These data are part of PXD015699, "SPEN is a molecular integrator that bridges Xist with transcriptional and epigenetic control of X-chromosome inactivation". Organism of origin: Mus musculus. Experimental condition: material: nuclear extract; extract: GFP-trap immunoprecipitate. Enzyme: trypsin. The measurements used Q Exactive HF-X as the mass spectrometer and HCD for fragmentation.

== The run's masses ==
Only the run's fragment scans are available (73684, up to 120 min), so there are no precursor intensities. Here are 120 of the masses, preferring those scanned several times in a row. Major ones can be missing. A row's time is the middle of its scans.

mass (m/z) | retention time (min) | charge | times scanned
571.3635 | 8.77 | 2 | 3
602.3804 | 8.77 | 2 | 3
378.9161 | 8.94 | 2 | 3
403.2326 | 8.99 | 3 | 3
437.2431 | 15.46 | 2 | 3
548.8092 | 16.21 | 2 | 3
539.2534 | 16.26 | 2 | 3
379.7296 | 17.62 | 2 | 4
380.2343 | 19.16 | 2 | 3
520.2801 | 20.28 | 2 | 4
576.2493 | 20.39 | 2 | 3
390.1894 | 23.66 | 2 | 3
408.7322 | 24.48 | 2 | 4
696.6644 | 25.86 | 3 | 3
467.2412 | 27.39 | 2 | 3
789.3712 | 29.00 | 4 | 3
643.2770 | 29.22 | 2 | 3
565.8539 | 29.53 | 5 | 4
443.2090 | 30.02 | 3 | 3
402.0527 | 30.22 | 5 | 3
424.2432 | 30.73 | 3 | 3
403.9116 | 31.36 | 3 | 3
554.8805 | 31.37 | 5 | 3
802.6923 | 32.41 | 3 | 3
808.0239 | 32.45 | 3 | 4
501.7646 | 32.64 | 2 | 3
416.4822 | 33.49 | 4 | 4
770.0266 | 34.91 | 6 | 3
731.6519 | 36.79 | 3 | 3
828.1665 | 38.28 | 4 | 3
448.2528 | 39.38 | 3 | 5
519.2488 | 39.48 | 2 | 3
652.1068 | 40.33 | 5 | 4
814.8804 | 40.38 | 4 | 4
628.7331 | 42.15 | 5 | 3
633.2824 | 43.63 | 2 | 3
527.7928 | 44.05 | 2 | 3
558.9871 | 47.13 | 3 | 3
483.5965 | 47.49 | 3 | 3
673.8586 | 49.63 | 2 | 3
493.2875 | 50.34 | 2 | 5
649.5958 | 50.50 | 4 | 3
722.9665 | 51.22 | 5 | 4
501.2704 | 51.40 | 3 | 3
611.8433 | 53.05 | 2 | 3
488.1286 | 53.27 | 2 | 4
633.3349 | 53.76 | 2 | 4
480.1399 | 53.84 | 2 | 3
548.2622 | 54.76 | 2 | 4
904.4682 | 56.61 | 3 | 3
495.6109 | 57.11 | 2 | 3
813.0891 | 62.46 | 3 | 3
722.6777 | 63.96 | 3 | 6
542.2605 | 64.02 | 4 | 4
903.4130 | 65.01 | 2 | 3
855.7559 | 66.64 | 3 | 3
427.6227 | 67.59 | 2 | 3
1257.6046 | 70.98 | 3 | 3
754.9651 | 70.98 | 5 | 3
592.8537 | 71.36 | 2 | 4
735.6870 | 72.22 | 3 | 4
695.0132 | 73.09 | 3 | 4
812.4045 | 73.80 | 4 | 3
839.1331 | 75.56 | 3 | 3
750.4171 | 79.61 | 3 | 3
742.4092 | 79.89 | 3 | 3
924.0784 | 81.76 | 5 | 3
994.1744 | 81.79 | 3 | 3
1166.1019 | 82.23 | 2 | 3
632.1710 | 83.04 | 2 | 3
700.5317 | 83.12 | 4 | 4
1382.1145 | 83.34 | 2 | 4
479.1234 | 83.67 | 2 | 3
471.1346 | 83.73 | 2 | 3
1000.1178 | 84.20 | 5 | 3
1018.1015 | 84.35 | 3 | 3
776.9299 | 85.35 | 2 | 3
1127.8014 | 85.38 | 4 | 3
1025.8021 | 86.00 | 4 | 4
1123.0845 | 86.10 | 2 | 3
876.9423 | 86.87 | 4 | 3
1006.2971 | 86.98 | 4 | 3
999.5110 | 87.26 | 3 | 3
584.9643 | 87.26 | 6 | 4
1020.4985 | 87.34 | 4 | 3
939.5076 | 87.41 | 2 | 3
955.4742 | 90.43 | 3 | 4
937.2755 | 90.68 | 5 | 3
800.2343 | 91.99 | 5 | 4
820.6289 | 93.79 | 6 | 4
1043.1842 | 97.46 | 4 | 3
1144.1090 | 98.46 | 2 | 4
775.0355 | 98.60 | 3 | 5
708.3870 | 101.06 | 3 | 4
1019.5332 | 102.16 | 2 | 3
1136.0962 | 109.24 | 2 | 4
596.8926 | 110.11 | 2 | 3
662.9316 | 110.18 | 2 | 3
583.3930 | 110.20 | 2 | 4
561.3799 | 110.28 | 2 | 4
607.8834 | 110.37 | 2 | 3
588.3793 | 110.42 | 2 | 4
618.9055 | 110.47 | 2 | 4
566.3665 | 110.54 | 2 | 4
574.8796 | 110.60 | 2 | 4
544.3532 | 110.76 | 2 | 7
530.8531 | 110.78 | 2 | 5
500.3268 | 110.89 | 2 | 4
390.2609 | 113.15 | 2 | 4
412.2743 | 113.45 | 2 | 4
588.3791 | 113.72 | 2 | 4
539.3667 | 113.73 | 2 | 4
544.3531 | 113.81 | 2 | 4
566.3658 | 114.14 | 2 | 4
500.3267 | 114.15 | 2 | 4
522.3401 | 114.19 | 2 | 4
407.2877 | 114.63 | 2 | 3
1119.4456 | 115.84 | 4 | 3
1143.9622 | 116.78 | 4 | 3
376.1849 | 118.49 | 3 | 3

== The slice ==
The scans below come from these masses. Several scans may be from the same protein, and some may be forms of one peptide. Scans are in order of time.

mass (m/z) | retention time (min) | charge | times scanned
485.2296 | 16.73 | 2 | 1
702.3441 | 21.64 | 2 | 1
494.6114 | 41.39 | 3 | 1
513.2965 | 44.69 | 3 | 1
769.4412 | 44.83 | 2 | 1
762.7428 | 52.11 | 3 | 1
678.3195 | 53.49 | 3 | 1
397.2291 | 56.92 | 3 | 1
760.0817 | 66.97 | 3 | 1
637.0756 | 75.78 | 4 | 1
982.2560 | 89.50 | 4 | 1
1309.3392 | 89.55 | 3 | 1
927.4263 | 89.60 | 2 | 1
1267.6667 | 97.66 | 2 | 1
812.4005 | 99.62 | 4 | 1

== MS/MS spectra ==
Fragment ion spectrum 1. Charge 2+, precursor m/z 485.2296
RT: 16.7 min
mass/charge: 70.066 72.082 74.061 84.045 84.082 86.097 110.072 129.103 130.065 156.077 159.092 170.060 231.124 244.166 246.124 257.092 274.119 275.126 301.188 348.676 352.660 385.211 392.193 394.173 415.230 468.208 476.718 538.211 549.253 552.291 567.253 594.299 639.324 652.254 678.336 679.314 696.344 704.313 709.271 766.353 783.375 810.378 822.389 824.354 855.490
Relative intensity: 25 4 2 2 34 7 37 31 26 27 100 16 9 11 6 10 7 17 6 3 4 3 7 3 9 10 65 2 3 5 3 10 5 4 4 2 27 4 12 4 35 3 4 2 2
Peak identities:
| m/z | ion |
|---|---|
| 70.07 | immonium P |
| 84.08 | immonium K-NH3 |
| 110.07 | immonium H |
| 129.10 | y1-H2O |
| 159.09 | immonium W |
| 244.17 | y2 |
| 246.12 | a2 |
| 274.12 | b2 |
| 301.19 | y3 |
| 348.68 | y7++ |
| 392.19 | y8++ |
| 415.23 | y4 |
| 476.72 | parent-NH3++ |
| 552.29 | y5 |
| 639.32 | y6 |
| 652.25 | b6-NH3 |
| 678.34 | y7-H2O |
| 679.31 | y7-NH3 |
| 696.34 | y7 |
| 709.27 | b7-NH3 |
| 766.35 | y8-NH3 |
| 783.38 | y8 |
Peptide: WSGSHNGPK
Confidence in the match: high, 99%
Source protein: Kinesin-like protein KIF18B (Kif18b, Q6PFD6)

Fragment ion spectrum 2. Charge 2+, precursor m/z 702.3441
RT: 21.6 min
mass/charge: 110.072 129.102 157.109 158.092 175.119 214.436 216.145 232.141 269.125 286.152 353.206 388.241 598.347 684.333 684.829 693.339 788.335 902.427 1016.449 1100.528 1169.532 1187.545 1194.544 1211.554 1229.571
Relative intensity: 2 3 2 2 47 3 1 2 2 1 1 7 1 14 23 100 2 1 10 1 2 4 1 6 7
Peak identities:
| m/z | ion |
|---|---|
| 157.11 | y1-H2O |
| 158.09 | y1-NH3 |
| 175.12 | y1 |
| 269.13 | b2-NH3 |
| 286.15 | b2 |
| 388.24 | y3 |
| 598.35 | y5-H2O |
| 693.34 | parent-H2O++ |
| 788.34 | b7 |
| 1016.45 | b9 |
| 1100.53 | y10-H2O |
| 1211.55 | b11-H2O |
| 1229.57 | b11 |
Peptide: ERANGMELDGRR
Confidence in the match: fairly high, 90%
Source protein: Transformer-2 protein homolog beta (Tra2b, P62996) (or a close relative)

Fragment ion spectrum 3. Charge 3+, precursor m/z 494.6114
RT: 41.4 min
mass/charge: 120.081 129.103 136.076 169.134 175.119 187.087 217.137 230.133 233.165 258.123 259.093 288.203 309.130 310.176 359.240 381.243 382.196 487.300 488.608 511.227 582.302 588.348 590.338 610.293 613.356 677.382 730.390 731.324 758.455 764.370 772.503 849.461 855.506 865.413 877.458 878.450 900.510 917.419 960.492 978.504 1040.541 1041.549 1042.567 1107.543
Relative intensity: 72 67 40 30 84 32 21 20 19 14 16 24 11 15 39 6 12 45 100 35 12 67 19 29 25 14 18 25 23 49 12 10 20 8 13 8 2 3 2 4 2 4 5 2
Peak identities:
| m/z | ion |
|---|---|
| 175.12 | y1 |
| 288.20 | y2 |
| 359.24 | y3 |
| 382.20 | b7-H2O++ |
| 487.30 | y4 |
| 488.61 | parent-H2O+++ |
| 511.23 | b4-NH3 |
| 588.35 | y5 |
| 610.29 | b5-NH3 |
| 613.36 | y11++ |
| 677.38 | y12++ |
| 758.46 | y7 |
| 764.37 | b7-NH3 |
| 855.51 | y8 |
| 877.46 | b8-NH3 |
| 978.50 | b9-NH3 |
Peptide: QQDRVPGLTQALR
Confidence in the match: high, 99%
Source protein: Kinesin-like protein KIF18B (Kif18b, Q6PFD6)

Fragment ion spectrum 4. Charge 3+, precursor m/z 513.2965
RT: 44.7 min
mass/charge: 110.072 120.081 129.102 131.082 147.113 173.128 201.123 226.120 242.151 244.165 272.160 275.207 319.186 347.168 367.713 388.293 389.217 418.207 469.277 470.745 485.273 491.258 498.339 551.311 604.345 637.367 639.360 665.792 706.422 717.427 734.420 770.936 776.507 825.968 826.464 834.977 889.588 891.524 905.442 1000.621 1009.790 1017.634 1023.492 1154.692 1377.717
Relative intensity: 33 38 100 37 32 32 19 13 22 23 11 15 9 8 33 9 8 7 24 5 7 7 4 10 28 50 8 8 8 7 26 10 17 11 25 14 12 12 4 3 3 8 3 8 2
Peak identities:
| m/z | ion |
|---|---|
| 120.08 | b2-H2O++ |
| 129.10 | y1-H2O |
| 147.11 | y1 |
| 244.17 | y2 |
| 319.19 | y6++ |
| 367.71 | y7++ |
| 469.28 | y4 |
| 491.26 | int PPAPQ |
| 604.35 | b5 |
| 637.37 | y6 |
| 717.43 | b6 |
| 734.42 | y7 |
Peptide: KQLSFISPPAPQPK
Confidence in the match: high, 99%
Source protein: U4/U6 small nuclear ribonucleoprotein Prp3 (Prpf3, Q922U1)
Likely interfering peptide: LSALQEEKHQLFLQLKK, 4+, precursor 514.05. Ions: b2 201.12, b3 272.16, y2 275.21, y3 388.29, y6 776.51, y7 889.59

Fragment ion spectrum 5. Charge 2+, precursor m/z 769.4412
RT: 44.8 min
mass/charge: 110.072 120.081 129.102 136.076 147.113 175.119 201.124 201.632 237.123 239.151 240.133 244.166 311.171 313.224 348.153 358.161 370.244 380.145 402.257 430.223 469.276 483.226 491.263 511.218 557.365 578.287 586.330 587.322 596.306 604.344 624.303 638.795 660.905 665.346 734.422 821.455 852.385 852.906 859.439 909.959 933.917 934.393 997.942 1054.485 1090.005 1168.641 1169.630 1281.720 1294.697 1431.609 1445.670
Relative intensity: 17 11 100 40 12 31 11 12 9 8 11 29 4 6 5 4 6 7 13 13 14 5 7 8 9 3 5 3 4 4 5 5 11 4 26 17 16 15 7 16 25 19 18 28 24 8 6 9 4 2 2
Same neutral mass as scan 4, in a different charge state and at about the same time. The peaks in common include that scan's b5, y1, y2, y4 and y7.
Peak identities:
| m/z | ion |
|---|---|
| 120.08 | immonium F |
| 129.10 | y1-H2O |
| 147.11 | y1 |
| 239.15 | b2-H2O |
| 240.13 | b2-NH3 |
| 244.17 | y2 |
| 370.24 | b3 |
| 469.28 | y4 |
| 491.26 | int PPAPQ |
| 586.33 | b5-H2O |
| 587.32 | b5-NH3 |
| 604.34 | b5 |
| 734.42 | y7 |
| 821.46 | y8 |
| 1168.64 | y11 |
| 1281.72 | y12 |
Peptide: KQLSFISPPAPQPK
Confidence in the match: high, 99%
Source protein: U4/U6 small nuclear ribonucleoprotein Prp3 (Prpf3, Q922U1)

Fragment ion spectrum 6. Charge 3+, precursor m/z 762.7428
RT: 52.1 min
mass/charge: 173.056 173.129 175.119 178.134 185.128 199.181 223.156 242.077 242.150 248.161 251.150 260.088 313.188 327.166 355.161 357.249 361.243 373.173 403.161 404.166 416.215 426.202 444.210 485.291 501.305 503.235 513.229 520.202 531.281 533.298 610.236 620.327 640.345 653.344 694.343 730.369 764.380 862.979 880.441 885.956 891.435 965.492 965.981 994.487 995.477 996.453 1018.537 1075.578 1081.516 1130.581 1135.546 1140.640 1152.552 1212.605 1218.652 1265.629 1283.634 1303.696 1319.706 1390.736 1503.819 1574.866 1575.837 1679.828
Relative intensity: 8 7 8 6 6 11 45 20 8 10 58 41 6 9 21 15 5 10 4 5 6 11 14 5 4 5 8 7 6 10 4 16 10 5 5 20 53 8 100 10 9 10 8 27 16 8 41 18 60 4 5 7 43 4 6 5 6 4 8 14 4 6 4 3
Peak identities:
| m/z | ion |
|---|---|
| 223.16 | a2 |
| 242.15 | y5-H2O++ |
| 251.15 | b2 |
| 357.25 | y3 |
| 501.31 | y5 |
| 965.49 | b19++ |
| 1018.54 | y20++ |
| 1140.64 | y11 |
| 1303.70 | y12 |
| 1390.74 | y13 |
| 1503.82 | y14 |
| 1574.87 | y15 |
Peptide: HLSSSTVAISYSPDRALGSPLK
Confidence in the match: fairly high, 90%
Source protein: MAP7 domain-containing protein 2 (Map7d2, A2AG50)
Likely interfering peptide: DGSLASNPYSGDLTK, 2+, precursor 762.86. Ions: b2 173.06, y2 248.16, b3 260.09, y3 361.24, b4 373.17, b5 444.21, y5 533.30, y6 620.33, y8 880.44, y9 994.49, y10 1081.52, y11 1152.55

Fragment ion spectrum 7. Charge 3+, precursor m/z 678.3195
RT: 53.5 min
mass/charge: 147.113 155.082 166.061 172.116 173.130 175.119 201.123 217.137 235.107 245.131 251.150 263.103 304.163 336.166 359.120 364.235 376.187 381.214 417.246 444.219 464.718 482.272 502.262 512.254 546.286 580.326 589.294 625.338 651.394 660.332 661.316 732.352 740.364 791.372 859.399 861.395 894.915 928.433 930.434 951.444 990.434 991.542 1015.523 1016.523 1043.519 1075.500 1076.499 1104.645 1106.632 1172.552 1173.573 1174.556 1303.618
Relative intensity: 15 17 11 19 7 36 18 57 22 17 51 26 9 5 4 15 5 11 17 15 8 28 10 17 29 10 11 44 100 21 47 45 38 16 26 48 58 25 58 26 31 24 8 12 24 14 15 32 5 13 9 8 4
Peak identities:
| m/z | ion |
|---|---|
| 175.12 | y1 |
| 217.14 | a2 |
| 245.13 | b2 |
| 304.16 | y2 |
| 417.25 | y3 |
| 546.29 | y4 |
| 661.32 | y5 |
| 732.35 | y6 |
| 859.40 | b7 |
| 861.40 | y7 |
| 894.92 | y15++ |
| 930.43 | b8 |
| 990.43 | y8 |
| 1015.52 | a9 |
| 1043.52 | b9 |
| 1172.55 | b10 |
| 1174.56 | y10 |
| 1303.62 | y11 |
Peptide: MLAEREEALEEADELER
Confidence in the match: high, 99%
Source protein: Nucleolar protein 12 (Nol12, Q8BG17)
Likely interfering peptide: LQNEDENIFHMASPTER, 3+, precursor 677.65. Ions: y4 502.26, y5 589.29, y6 660.33, y7 791.37, y8 928.43, y9 1075.50

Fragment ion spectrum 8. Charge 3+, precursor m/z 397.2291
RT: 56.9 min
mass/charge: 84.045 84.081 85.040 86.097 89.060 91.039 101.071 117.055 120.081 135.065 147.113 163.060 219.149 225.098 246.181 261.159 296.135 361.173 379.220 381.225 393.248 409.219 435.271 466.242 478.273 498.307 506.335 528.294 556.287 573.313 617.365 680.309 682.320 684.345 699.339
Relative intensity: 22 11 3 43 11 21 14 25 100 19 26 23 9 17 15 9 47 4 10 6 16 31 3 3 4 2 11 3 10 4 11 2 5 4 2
Peak identities:
| m/z | ion |
|---|---|
| 84.05 | immonium Q-NH3 |
| 84.08 | immonium K-NH3 |
| 86.10 | immonium L/I |
| 101.07 | immonium Q |
| 120.08 | immonium F |
| 147.11 | y1 |
| 225.10 | b2 |
| 246.18 | y2 |
| 261.16 | int IF |
| 296.14 | b3 |
| 381.23 | a4 |
| 393.25 | y3 |
| 409.22 | b4 |
| 506.34 | y4 |
| 528.29 | a5 |
| 556.29 | b5 |
| 617.37 | y5-NH3 |
| 684.35 | b6 |
Peptide: SHAIFQIFVK
Confidence in the match: high, 99%
Source protein: Kinesin-like protein KIF18B (Kif18b, Q6PFD6)

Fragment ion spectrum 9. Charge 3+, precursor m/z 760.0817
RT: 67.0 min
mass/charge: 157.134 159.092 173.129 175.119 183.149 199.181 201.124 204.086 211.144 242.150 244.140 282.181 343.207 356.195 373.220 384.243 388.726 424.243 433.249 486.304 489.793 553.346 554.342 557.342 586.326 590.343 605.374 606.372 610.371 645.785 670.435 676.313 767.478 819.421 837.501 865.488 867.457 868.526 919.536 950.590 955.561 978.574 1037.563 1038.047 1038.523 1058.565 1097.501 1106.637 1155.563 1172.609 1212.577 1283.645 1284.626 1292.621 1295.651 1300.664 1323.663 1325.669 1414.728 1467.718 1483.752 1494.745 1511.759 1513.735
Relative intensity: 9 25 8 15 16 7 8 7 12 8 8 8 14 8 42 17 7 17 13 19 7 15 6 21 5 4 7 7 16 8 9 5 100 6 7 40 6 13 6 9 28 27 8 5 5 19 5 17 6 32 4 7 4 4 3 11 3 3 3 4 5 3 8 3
Peak identities:
| m/z | ion |
|---|---|
| 175.12 | y1 |
| 183.15 | int PL-CO |
| 211.14 | int PL |
| 242.15 | int LQ |
| 244.14 | b2 |
| 282.18 | int PLA |
| 343.21 | b3 |
| 356.20 | y3-NH3 |
| 373.22 | y3 |
| 384.24 | y7++ |
| 388.73 | b8-H2O++ |
| 424.24 | b9-H2O++ |
| 433.25 | b9++ |
| 486.30 | y4 |
| 489.79 | b10++ |
| 553.35 | b5 |
| 557.34 | y5 |
| 610.37 | b6 |
| 670.44 | y6 |
| 767.48 | y7 |
| 865.49 | b9 |
| 868.53 | y8 |
| 955.56 | y9 |
| 978.57 | b10 |
| 1058.57 | y10 |
| 1106.64 | b11 |
| 1172.61 | y11 |
| 1283.65 | y12-NH3 |
| 1300.66 | y12 |
| 1494.75 | b15-NH3 |
| 1511.76 | b15 |
Peptide: SRVPLGPSALQNCSTPLALPTR
Confidence in the match: high, 99%
Source protein: Kinesin-like protein KIF18B (Kif18b, Q6PFD6)

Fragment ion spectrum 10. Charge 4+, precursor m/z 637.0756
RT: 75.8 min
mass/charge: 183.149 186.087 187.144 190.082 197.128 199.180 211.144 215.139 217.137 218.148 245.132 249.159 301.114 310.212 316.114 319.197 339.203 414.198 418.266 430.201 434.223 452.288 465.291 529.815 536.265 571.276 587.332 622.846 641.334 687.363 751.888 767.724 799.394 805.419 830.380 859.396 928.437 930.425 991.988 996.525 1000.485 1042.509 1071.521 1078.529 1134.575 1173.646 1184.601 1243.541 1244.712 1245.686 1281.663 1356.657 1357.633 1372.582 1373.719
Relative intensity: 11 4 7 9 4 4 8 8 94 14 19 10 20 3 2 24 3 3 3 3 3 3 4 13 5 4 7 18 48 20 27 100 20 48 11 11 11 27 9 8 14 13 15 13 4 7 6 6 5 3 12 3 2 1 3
Compared with scan 7, the neutral mass is about 512.34 Da heavier. Recurring here: that scan's b2, b7 and b8. Shifted by that mass: scan 7's y5 to 1173.65 (y10 here), y7 to 1373.72 (y12 here).
Peak identities:
| m/z | ion |
|---|---|
| 217.14 | a2 |
| 218.15 | y2 |
| 245.13 | b2 |
| 316.11 | int EAD |
| 319.20 | y3 |
| 418.27 | y4 |
| 430.20 | b7++ |
| 465.29 | y8++ |
| 529.82 | y9++ |
| 587.33 | y10++ |
| 622.85 | y11++ |
| 687.36 | y12++ |
| 751.89 | y13++ |
| 767.72 | y20+++ |
| 805.42 | y21+++ |
| 859.40 | b7 |
| 930.43 | b8 |
| 1173.65 | y10 |
| 1373.72 | y12 |
Peptide: MLAEREEALEEADELERLVTAK
Confidence in the match: high, 99%
Source protein: Nucleolar protein 12 (Nol12, Q8BG17)

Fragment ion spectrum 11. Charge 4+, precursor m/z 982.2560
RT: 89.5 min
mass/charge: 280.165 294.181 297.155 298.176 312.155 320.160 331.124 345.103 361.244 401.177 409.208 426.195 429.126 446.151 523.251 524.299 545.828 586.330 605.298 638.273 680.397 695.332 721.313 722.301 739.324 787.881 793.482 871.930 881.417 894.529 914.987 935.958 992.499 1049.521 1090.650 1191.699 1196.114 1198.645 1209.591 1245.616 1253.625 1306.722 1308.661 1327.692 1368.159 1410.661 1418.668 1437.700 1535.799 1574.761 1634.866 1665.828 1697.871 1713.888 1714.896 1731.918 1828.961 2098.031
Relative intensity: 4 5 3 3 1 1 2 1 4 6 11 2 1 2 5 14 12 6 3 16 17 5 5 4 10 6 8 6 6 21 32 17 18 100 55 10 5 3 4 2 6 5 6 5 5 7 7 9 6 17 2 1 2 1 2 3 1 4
Peak identities:
| m/z | ion |
|---|---|
| 280.17 | int TPV-H2O |
| 294.18 | int PPV |
| 297.16 | int PAQ |
| 298.18 | int TPV |
| 312.16 | int PVD |
| 320.16 | int GVY |
| 331.12 | int NDT |
| 345.10 | int DND |
| 361.24 | y3 |
| 401.18 | b3 |
| 409.21 | int PPVD |
| 446.15 | int DNDT |
| 523.25 | int PPVDN |
| 545.83 | y10++ |
| 605.30 | b10++ |
| 680.40 | y6 |
| 787.88 | b13++ |
| 793.48 | y7 |
| 871.93 | b15++ |
| 881.42 | b7 |
| 894.53 | y8 |
| 914.99 | y17++ |
| 935.96 | b16++ |
| 992.50 | b17++ |
| 1049.52 | b18++ |
| 1090.65 | y10 |
| 1191.70 | y11 |
| 1196.11 | b21++ |
| 1209.59 | b10 |
| 1253.63 | b22++ |
| 1306.72 | y12 |
| 1308.66 | b11 |
| 1368.16 | b24++ |
| 1418.67 | b25++ |
| 1437.70 | b12 |
| 1535.80 | y14 |
| 1574.76 | b13 |
| 1634.87 | y15 |
| 1713.89 | y16-H2O |
| 1714.90 | y16-NH3 |
| 1731.92 | y16 |
| 1828.96 | y17 |
| 2098.03 | b18 |
Peptide: REDYFGITNLVEHPAQLNPPVDNDTPVTLGVYLTK
Confidence in the match: high, 99%
Source protein: U4/U6 small nuclear ribonucleoprotein Prp3 (Prpf3, Q922U1)

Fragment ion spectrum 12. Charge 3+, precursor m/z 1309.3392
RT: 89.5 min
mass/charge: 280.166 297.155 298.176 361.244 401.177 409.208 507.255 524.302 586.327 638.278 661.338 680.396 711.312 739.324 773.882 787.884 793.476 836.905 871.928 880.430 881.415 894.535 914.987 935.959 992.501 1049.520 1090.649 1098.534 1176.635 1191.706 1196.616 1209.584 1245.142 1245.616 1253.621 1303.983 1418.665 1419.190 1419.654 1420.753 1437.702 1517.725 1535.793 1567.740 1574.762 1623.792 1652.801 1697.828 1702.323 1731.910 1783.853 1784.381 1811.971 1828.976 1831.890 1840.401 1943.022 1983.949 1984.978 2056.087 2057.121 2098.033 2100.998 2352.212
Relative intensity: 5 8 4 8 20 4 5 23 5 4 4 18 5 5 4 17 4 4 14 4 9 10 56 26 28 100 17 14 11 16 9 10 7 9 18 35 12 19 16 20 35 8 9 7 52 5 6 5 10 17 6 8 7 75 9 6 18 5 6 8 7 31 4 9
The same neutral mass as scan 11, in a different charge state and at about the same time. Recurring here: scan 11's y7, y8, y10, y11, y14, y16, y17 and y17++.
Peak identities:
| m/z | ion |
|---|---|
| 280.17 | int TPV-H2O |
| 297.16 | int PAQ |
| 298.18 | int TPV |
| 361.24 | y3 |
| 401.18 | b3 |
| 409.21 | int PPVD |
| 524.30 | y4 |
| 638.28 | int PPVDND |
| 680.40 | y6 |
| 711.31 | b5 |
| 787.88 | b13++ |
| 793.48 | y7 |
| 871.93 | b15++ |
| 881.42 | b7 |
| 894.54 | y8 |
| 914.99 | y17++ |
| 935.96 | b16++ |
| 992.50 | b17++ |
| 1049.52 | b18++ |
| 1090.65 | y10 |
| 1176.64 | y22++ |
| 1191.71 | y11 |
| 1209.58 | b10 |
| 1245.14 | y23++ |
| 1253.62 | b22++ |
| 1418.67 | b25++ |
| 1420.75 | y13 |
| 1437.70 | b12 |
| 1535.79 | y14 |
| 1574.76 | b13 |
| 1623.79 | b29++ |
| 1731.91 | y16 |
| 1811.97 | y17-NH3 |
| 1828.98 | y17 |
| 1943.02 | y18 |
| 2056.09 | y19 |
| 2098.03 | b18 |
| 2352.21 | y22 |
Peptide: REDYFGITNLVEHPAQLNPPVDNDTPVTLGVYLTK
Confidence in the match: high, 99%
Source protein: U4/U6 small nuclear ribonucleoprotein Prp3 (Prpf3, Q922U1)

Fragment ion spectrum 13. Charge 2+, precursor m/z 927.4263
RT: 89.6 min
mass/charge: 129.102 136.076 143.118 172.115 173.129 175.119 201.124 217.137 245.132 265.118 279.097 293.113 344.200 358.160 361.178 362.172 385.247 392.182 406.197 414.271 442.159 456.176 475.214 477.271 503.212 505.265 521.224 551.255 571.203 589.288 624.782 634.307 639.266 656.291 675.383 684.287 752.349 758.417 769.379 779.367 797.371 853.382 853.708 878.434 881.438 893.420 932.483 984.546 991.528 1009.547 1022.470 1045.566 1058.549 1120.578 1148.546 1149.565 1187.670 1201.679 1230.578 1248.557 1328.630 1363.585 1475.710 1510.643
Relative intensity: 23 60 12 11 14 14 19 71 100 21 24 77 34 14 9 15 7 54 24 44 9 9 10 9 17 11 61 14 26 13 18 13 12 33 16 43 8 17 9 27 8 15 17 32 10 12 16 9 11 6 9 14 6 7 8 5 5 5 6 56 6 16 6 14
Peak identities:
| m/z | ion |
|---|---|
| 129.10 | y1-H2O |
| 217.14 | a2 |
| 245.13 | b2 |
| 344.20 | b3 |
| 362.17 | int VFD |
| 414.27 | y4 |
| 624.78 | y12++ |
| 675.38 | y7 |
| 893.42 | y9 |
| 1022.47 | y10 |
| 1248.56 | y12 |
| 1363.59 | y13 |
| 1510.64 | y14 |
Peptide: MLVFDPEECDGGFPGLK
Confidence in the match: high, 99%
Source protein: Kinesin-like protein KIF18B (Kif18b, Q6PFD6)

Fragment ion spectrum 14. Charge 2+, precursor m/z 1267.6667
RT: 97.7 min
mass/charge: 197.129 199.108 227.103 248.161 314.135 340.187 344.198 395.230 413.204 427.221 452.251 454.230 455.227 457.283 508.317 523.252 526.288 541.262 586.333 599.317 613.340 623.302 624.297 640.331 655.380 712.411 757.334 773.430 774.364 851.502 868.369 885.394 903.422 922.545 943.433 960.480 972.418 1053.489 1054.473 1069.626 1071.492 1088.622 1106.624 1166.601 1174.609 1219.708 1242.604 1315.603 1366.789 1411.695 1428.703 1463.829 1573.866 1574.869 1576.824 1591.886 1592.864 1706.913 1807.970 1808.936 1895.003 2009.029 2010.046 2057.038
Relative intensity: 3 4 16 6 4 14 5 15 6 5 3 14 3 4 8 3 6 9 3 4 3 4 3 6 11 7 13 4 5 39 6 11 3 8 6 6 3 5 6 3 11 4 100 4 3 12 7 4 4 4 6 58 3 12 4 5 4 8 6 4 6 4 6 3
Peak identities:
| m/z | ion |
|---|---|
| 197.13 | int PV |
| 199.11 | int PE-CO |
| 227.10 | int PE |
| 248.16 | y2 |
| 314.14 | int SPE |
| 340.19 | int PEL |
| 344.20 | int PVF |
| 395.23 | y3 |
| 413.20 | b4 |
| 427.22 | int SPEL |
| 452.25 | int PSAPV |
| 454.23 | int PELN |
| 457.28 | int PVFI |
| 508.32 | y4 |
| 526.29 | b5 |
| 541.26 | int PELNS |
| 599.32 | int PSAPVF |
| 623.30 | b6-NH3 |
| 640.33 | b6 |
| 655.38 | y5 |
| 851.50 | y7 |
| 922.55 | y8 |
| 943.43 | b9 |
| 1053.49 | b10-H2O |
| 1054.47 | b10-NH3 |
| 1071.49 | b10 |
| 1088.62 | y10-H2O |
| 1106.62 | y10 |
| 1174.61 | y21++ |
| 1219.71 | y11 |
| 1315.60 | b12 |
| 1366.79 | y12 |
| 1428.70 | b13 |
| 1463.83 | y13 |
| 1573.87 | y14-H2O |
| 1574.87 | y14-NH3 |
| 1591.89 | y14 |
| 1706.91 | y15 |
| 1807.97 | y16 |
| 1895.00 | y17 |
| 2009.03 | y18 |
| 2010.05 | y18 M+1 |
Peptide: VSPELNSTDQPFLPSAPVFIFTK
Confidence in the match: high, 99%
Source protein: Kinesin-like protein KIF18B (Kif18b, Q6PFD6)

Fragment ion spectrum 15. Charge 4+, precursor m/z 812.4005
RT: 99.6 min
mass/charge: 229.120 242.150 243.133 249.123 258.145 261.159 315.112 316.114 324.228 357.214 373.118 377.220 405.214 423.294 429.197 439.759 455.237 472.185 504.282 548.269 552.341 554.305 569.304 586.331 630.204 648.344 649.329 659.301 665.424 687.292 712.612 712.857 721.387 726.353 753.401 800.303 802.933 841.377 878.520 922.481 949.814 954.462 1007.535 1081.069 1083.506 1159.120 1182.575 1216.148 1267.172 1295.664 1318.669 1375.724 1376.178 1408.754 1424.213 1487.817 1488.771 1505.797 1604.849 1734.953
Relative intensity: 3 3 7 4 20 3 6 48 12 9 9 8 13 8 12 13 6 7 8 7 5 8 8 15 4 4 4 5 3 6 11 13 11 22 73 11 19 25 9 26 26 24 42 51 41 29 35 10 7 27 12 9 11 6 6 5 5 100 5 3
Peak identities:
| m/z | ion |
|---|---|
| 258.15 | int GLS |
| 315.11 | int PNC |
| 405.21 | int FGLS |
| 439.76 | y7++ |
| 630.20 | int PDPNCC |
| 878.52 | y7 |
| 922.48 | y15++ |
| 949.81 | y25+++ |
| 1007.54 | y17++ |
| 1081.07 | y18++ |
| 1159.12 | y20++ |
| 1267.17 | y22++ |
| 1318.67 | y23++ |
| 1424.21 | y25++ |
Peptide: ANPDPNCCLGVFGLSLYTTERDLREVFSK picked at isotope +2
Confidence in the match: fairly high, 85%
Source protein: Transformer-2 protein homolog beta (Tra2b, P62996)

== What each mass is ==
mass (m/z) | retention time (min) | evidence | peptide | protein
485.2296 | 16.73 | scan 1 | WSGSHNGPK | Kif18b
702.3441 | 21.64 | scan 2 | ERANGMELDGRR | Tra2b (or a close relative)
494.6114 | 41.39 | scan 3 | QQDRVPGLTQALR | Kif18b
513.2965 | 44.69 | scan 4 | KQLSFISPPAPQPK | Prpf3
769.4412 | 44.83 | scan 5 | KQLSFISPPAPQPK | Prpf3
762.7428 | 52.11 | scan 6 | HLSSSTVAISYSPDRALGSPLK | Map7d2
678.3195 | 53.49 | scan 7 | MLAEREEALEEADELER | Nol12
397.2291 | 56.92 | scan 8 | SHAIFQIFVK | Kif18b
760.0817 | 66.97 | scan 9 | SRVPLGPSALQNCSTPLALPTR | Kif18b
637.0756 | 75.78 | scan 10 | MLAEREEALEEADELERLVTAK | Nol12
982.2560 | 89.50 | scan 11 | REDYFGITNLVEHPAQLNPPVDNDTPVTLGVYLTK | Prpf3
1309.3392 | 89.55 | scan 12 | REDYFGITNLVEHPAQLNPPVDNDTPVTLGVYLTK | Prpf3
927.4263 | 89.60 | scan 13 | MLVFDPEECDGGFPGLK | Kif18b
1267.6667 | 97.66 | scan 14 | VSPELNSTDQPFLPSAPVFIFTK | Kif18b
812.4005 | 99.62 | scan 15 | ANPDPNCCLGVFGLSLYTTERDLREVFSK picked at isotope +2 | Tra2b

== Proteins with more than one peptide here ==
- Scans 1, 3, 8, 9, 13 and 14: 6 peptides of Kinesin-like protein KIF18B (Kif18b, Q6PFD6). These scans cover residues 39-64, 226-248, 692-713 and 740-762 of its 834 residues.
- Scans 2 and 15: 2 peptides of Transformer-2 protein homolog beta (Tra2b, P62996). These scans cover residues 112-140 and 177-188 of its 288 residues. 1 of the peptides could also come from a close relative.
- Scans 4, 5, 11 and 12: 2 peptides of U4/U6 small nuclear ribonucleoprotein Prp3 (Prpf3, Q922U1). These scans cover residues 158-171 and 408-442 of its 683 residues.
- Scans 7 and 10: 2 peptides of Nucleolar protein 12 (Nol12, Q8BG17). These scans cover residues 72-93 of its 217 residues.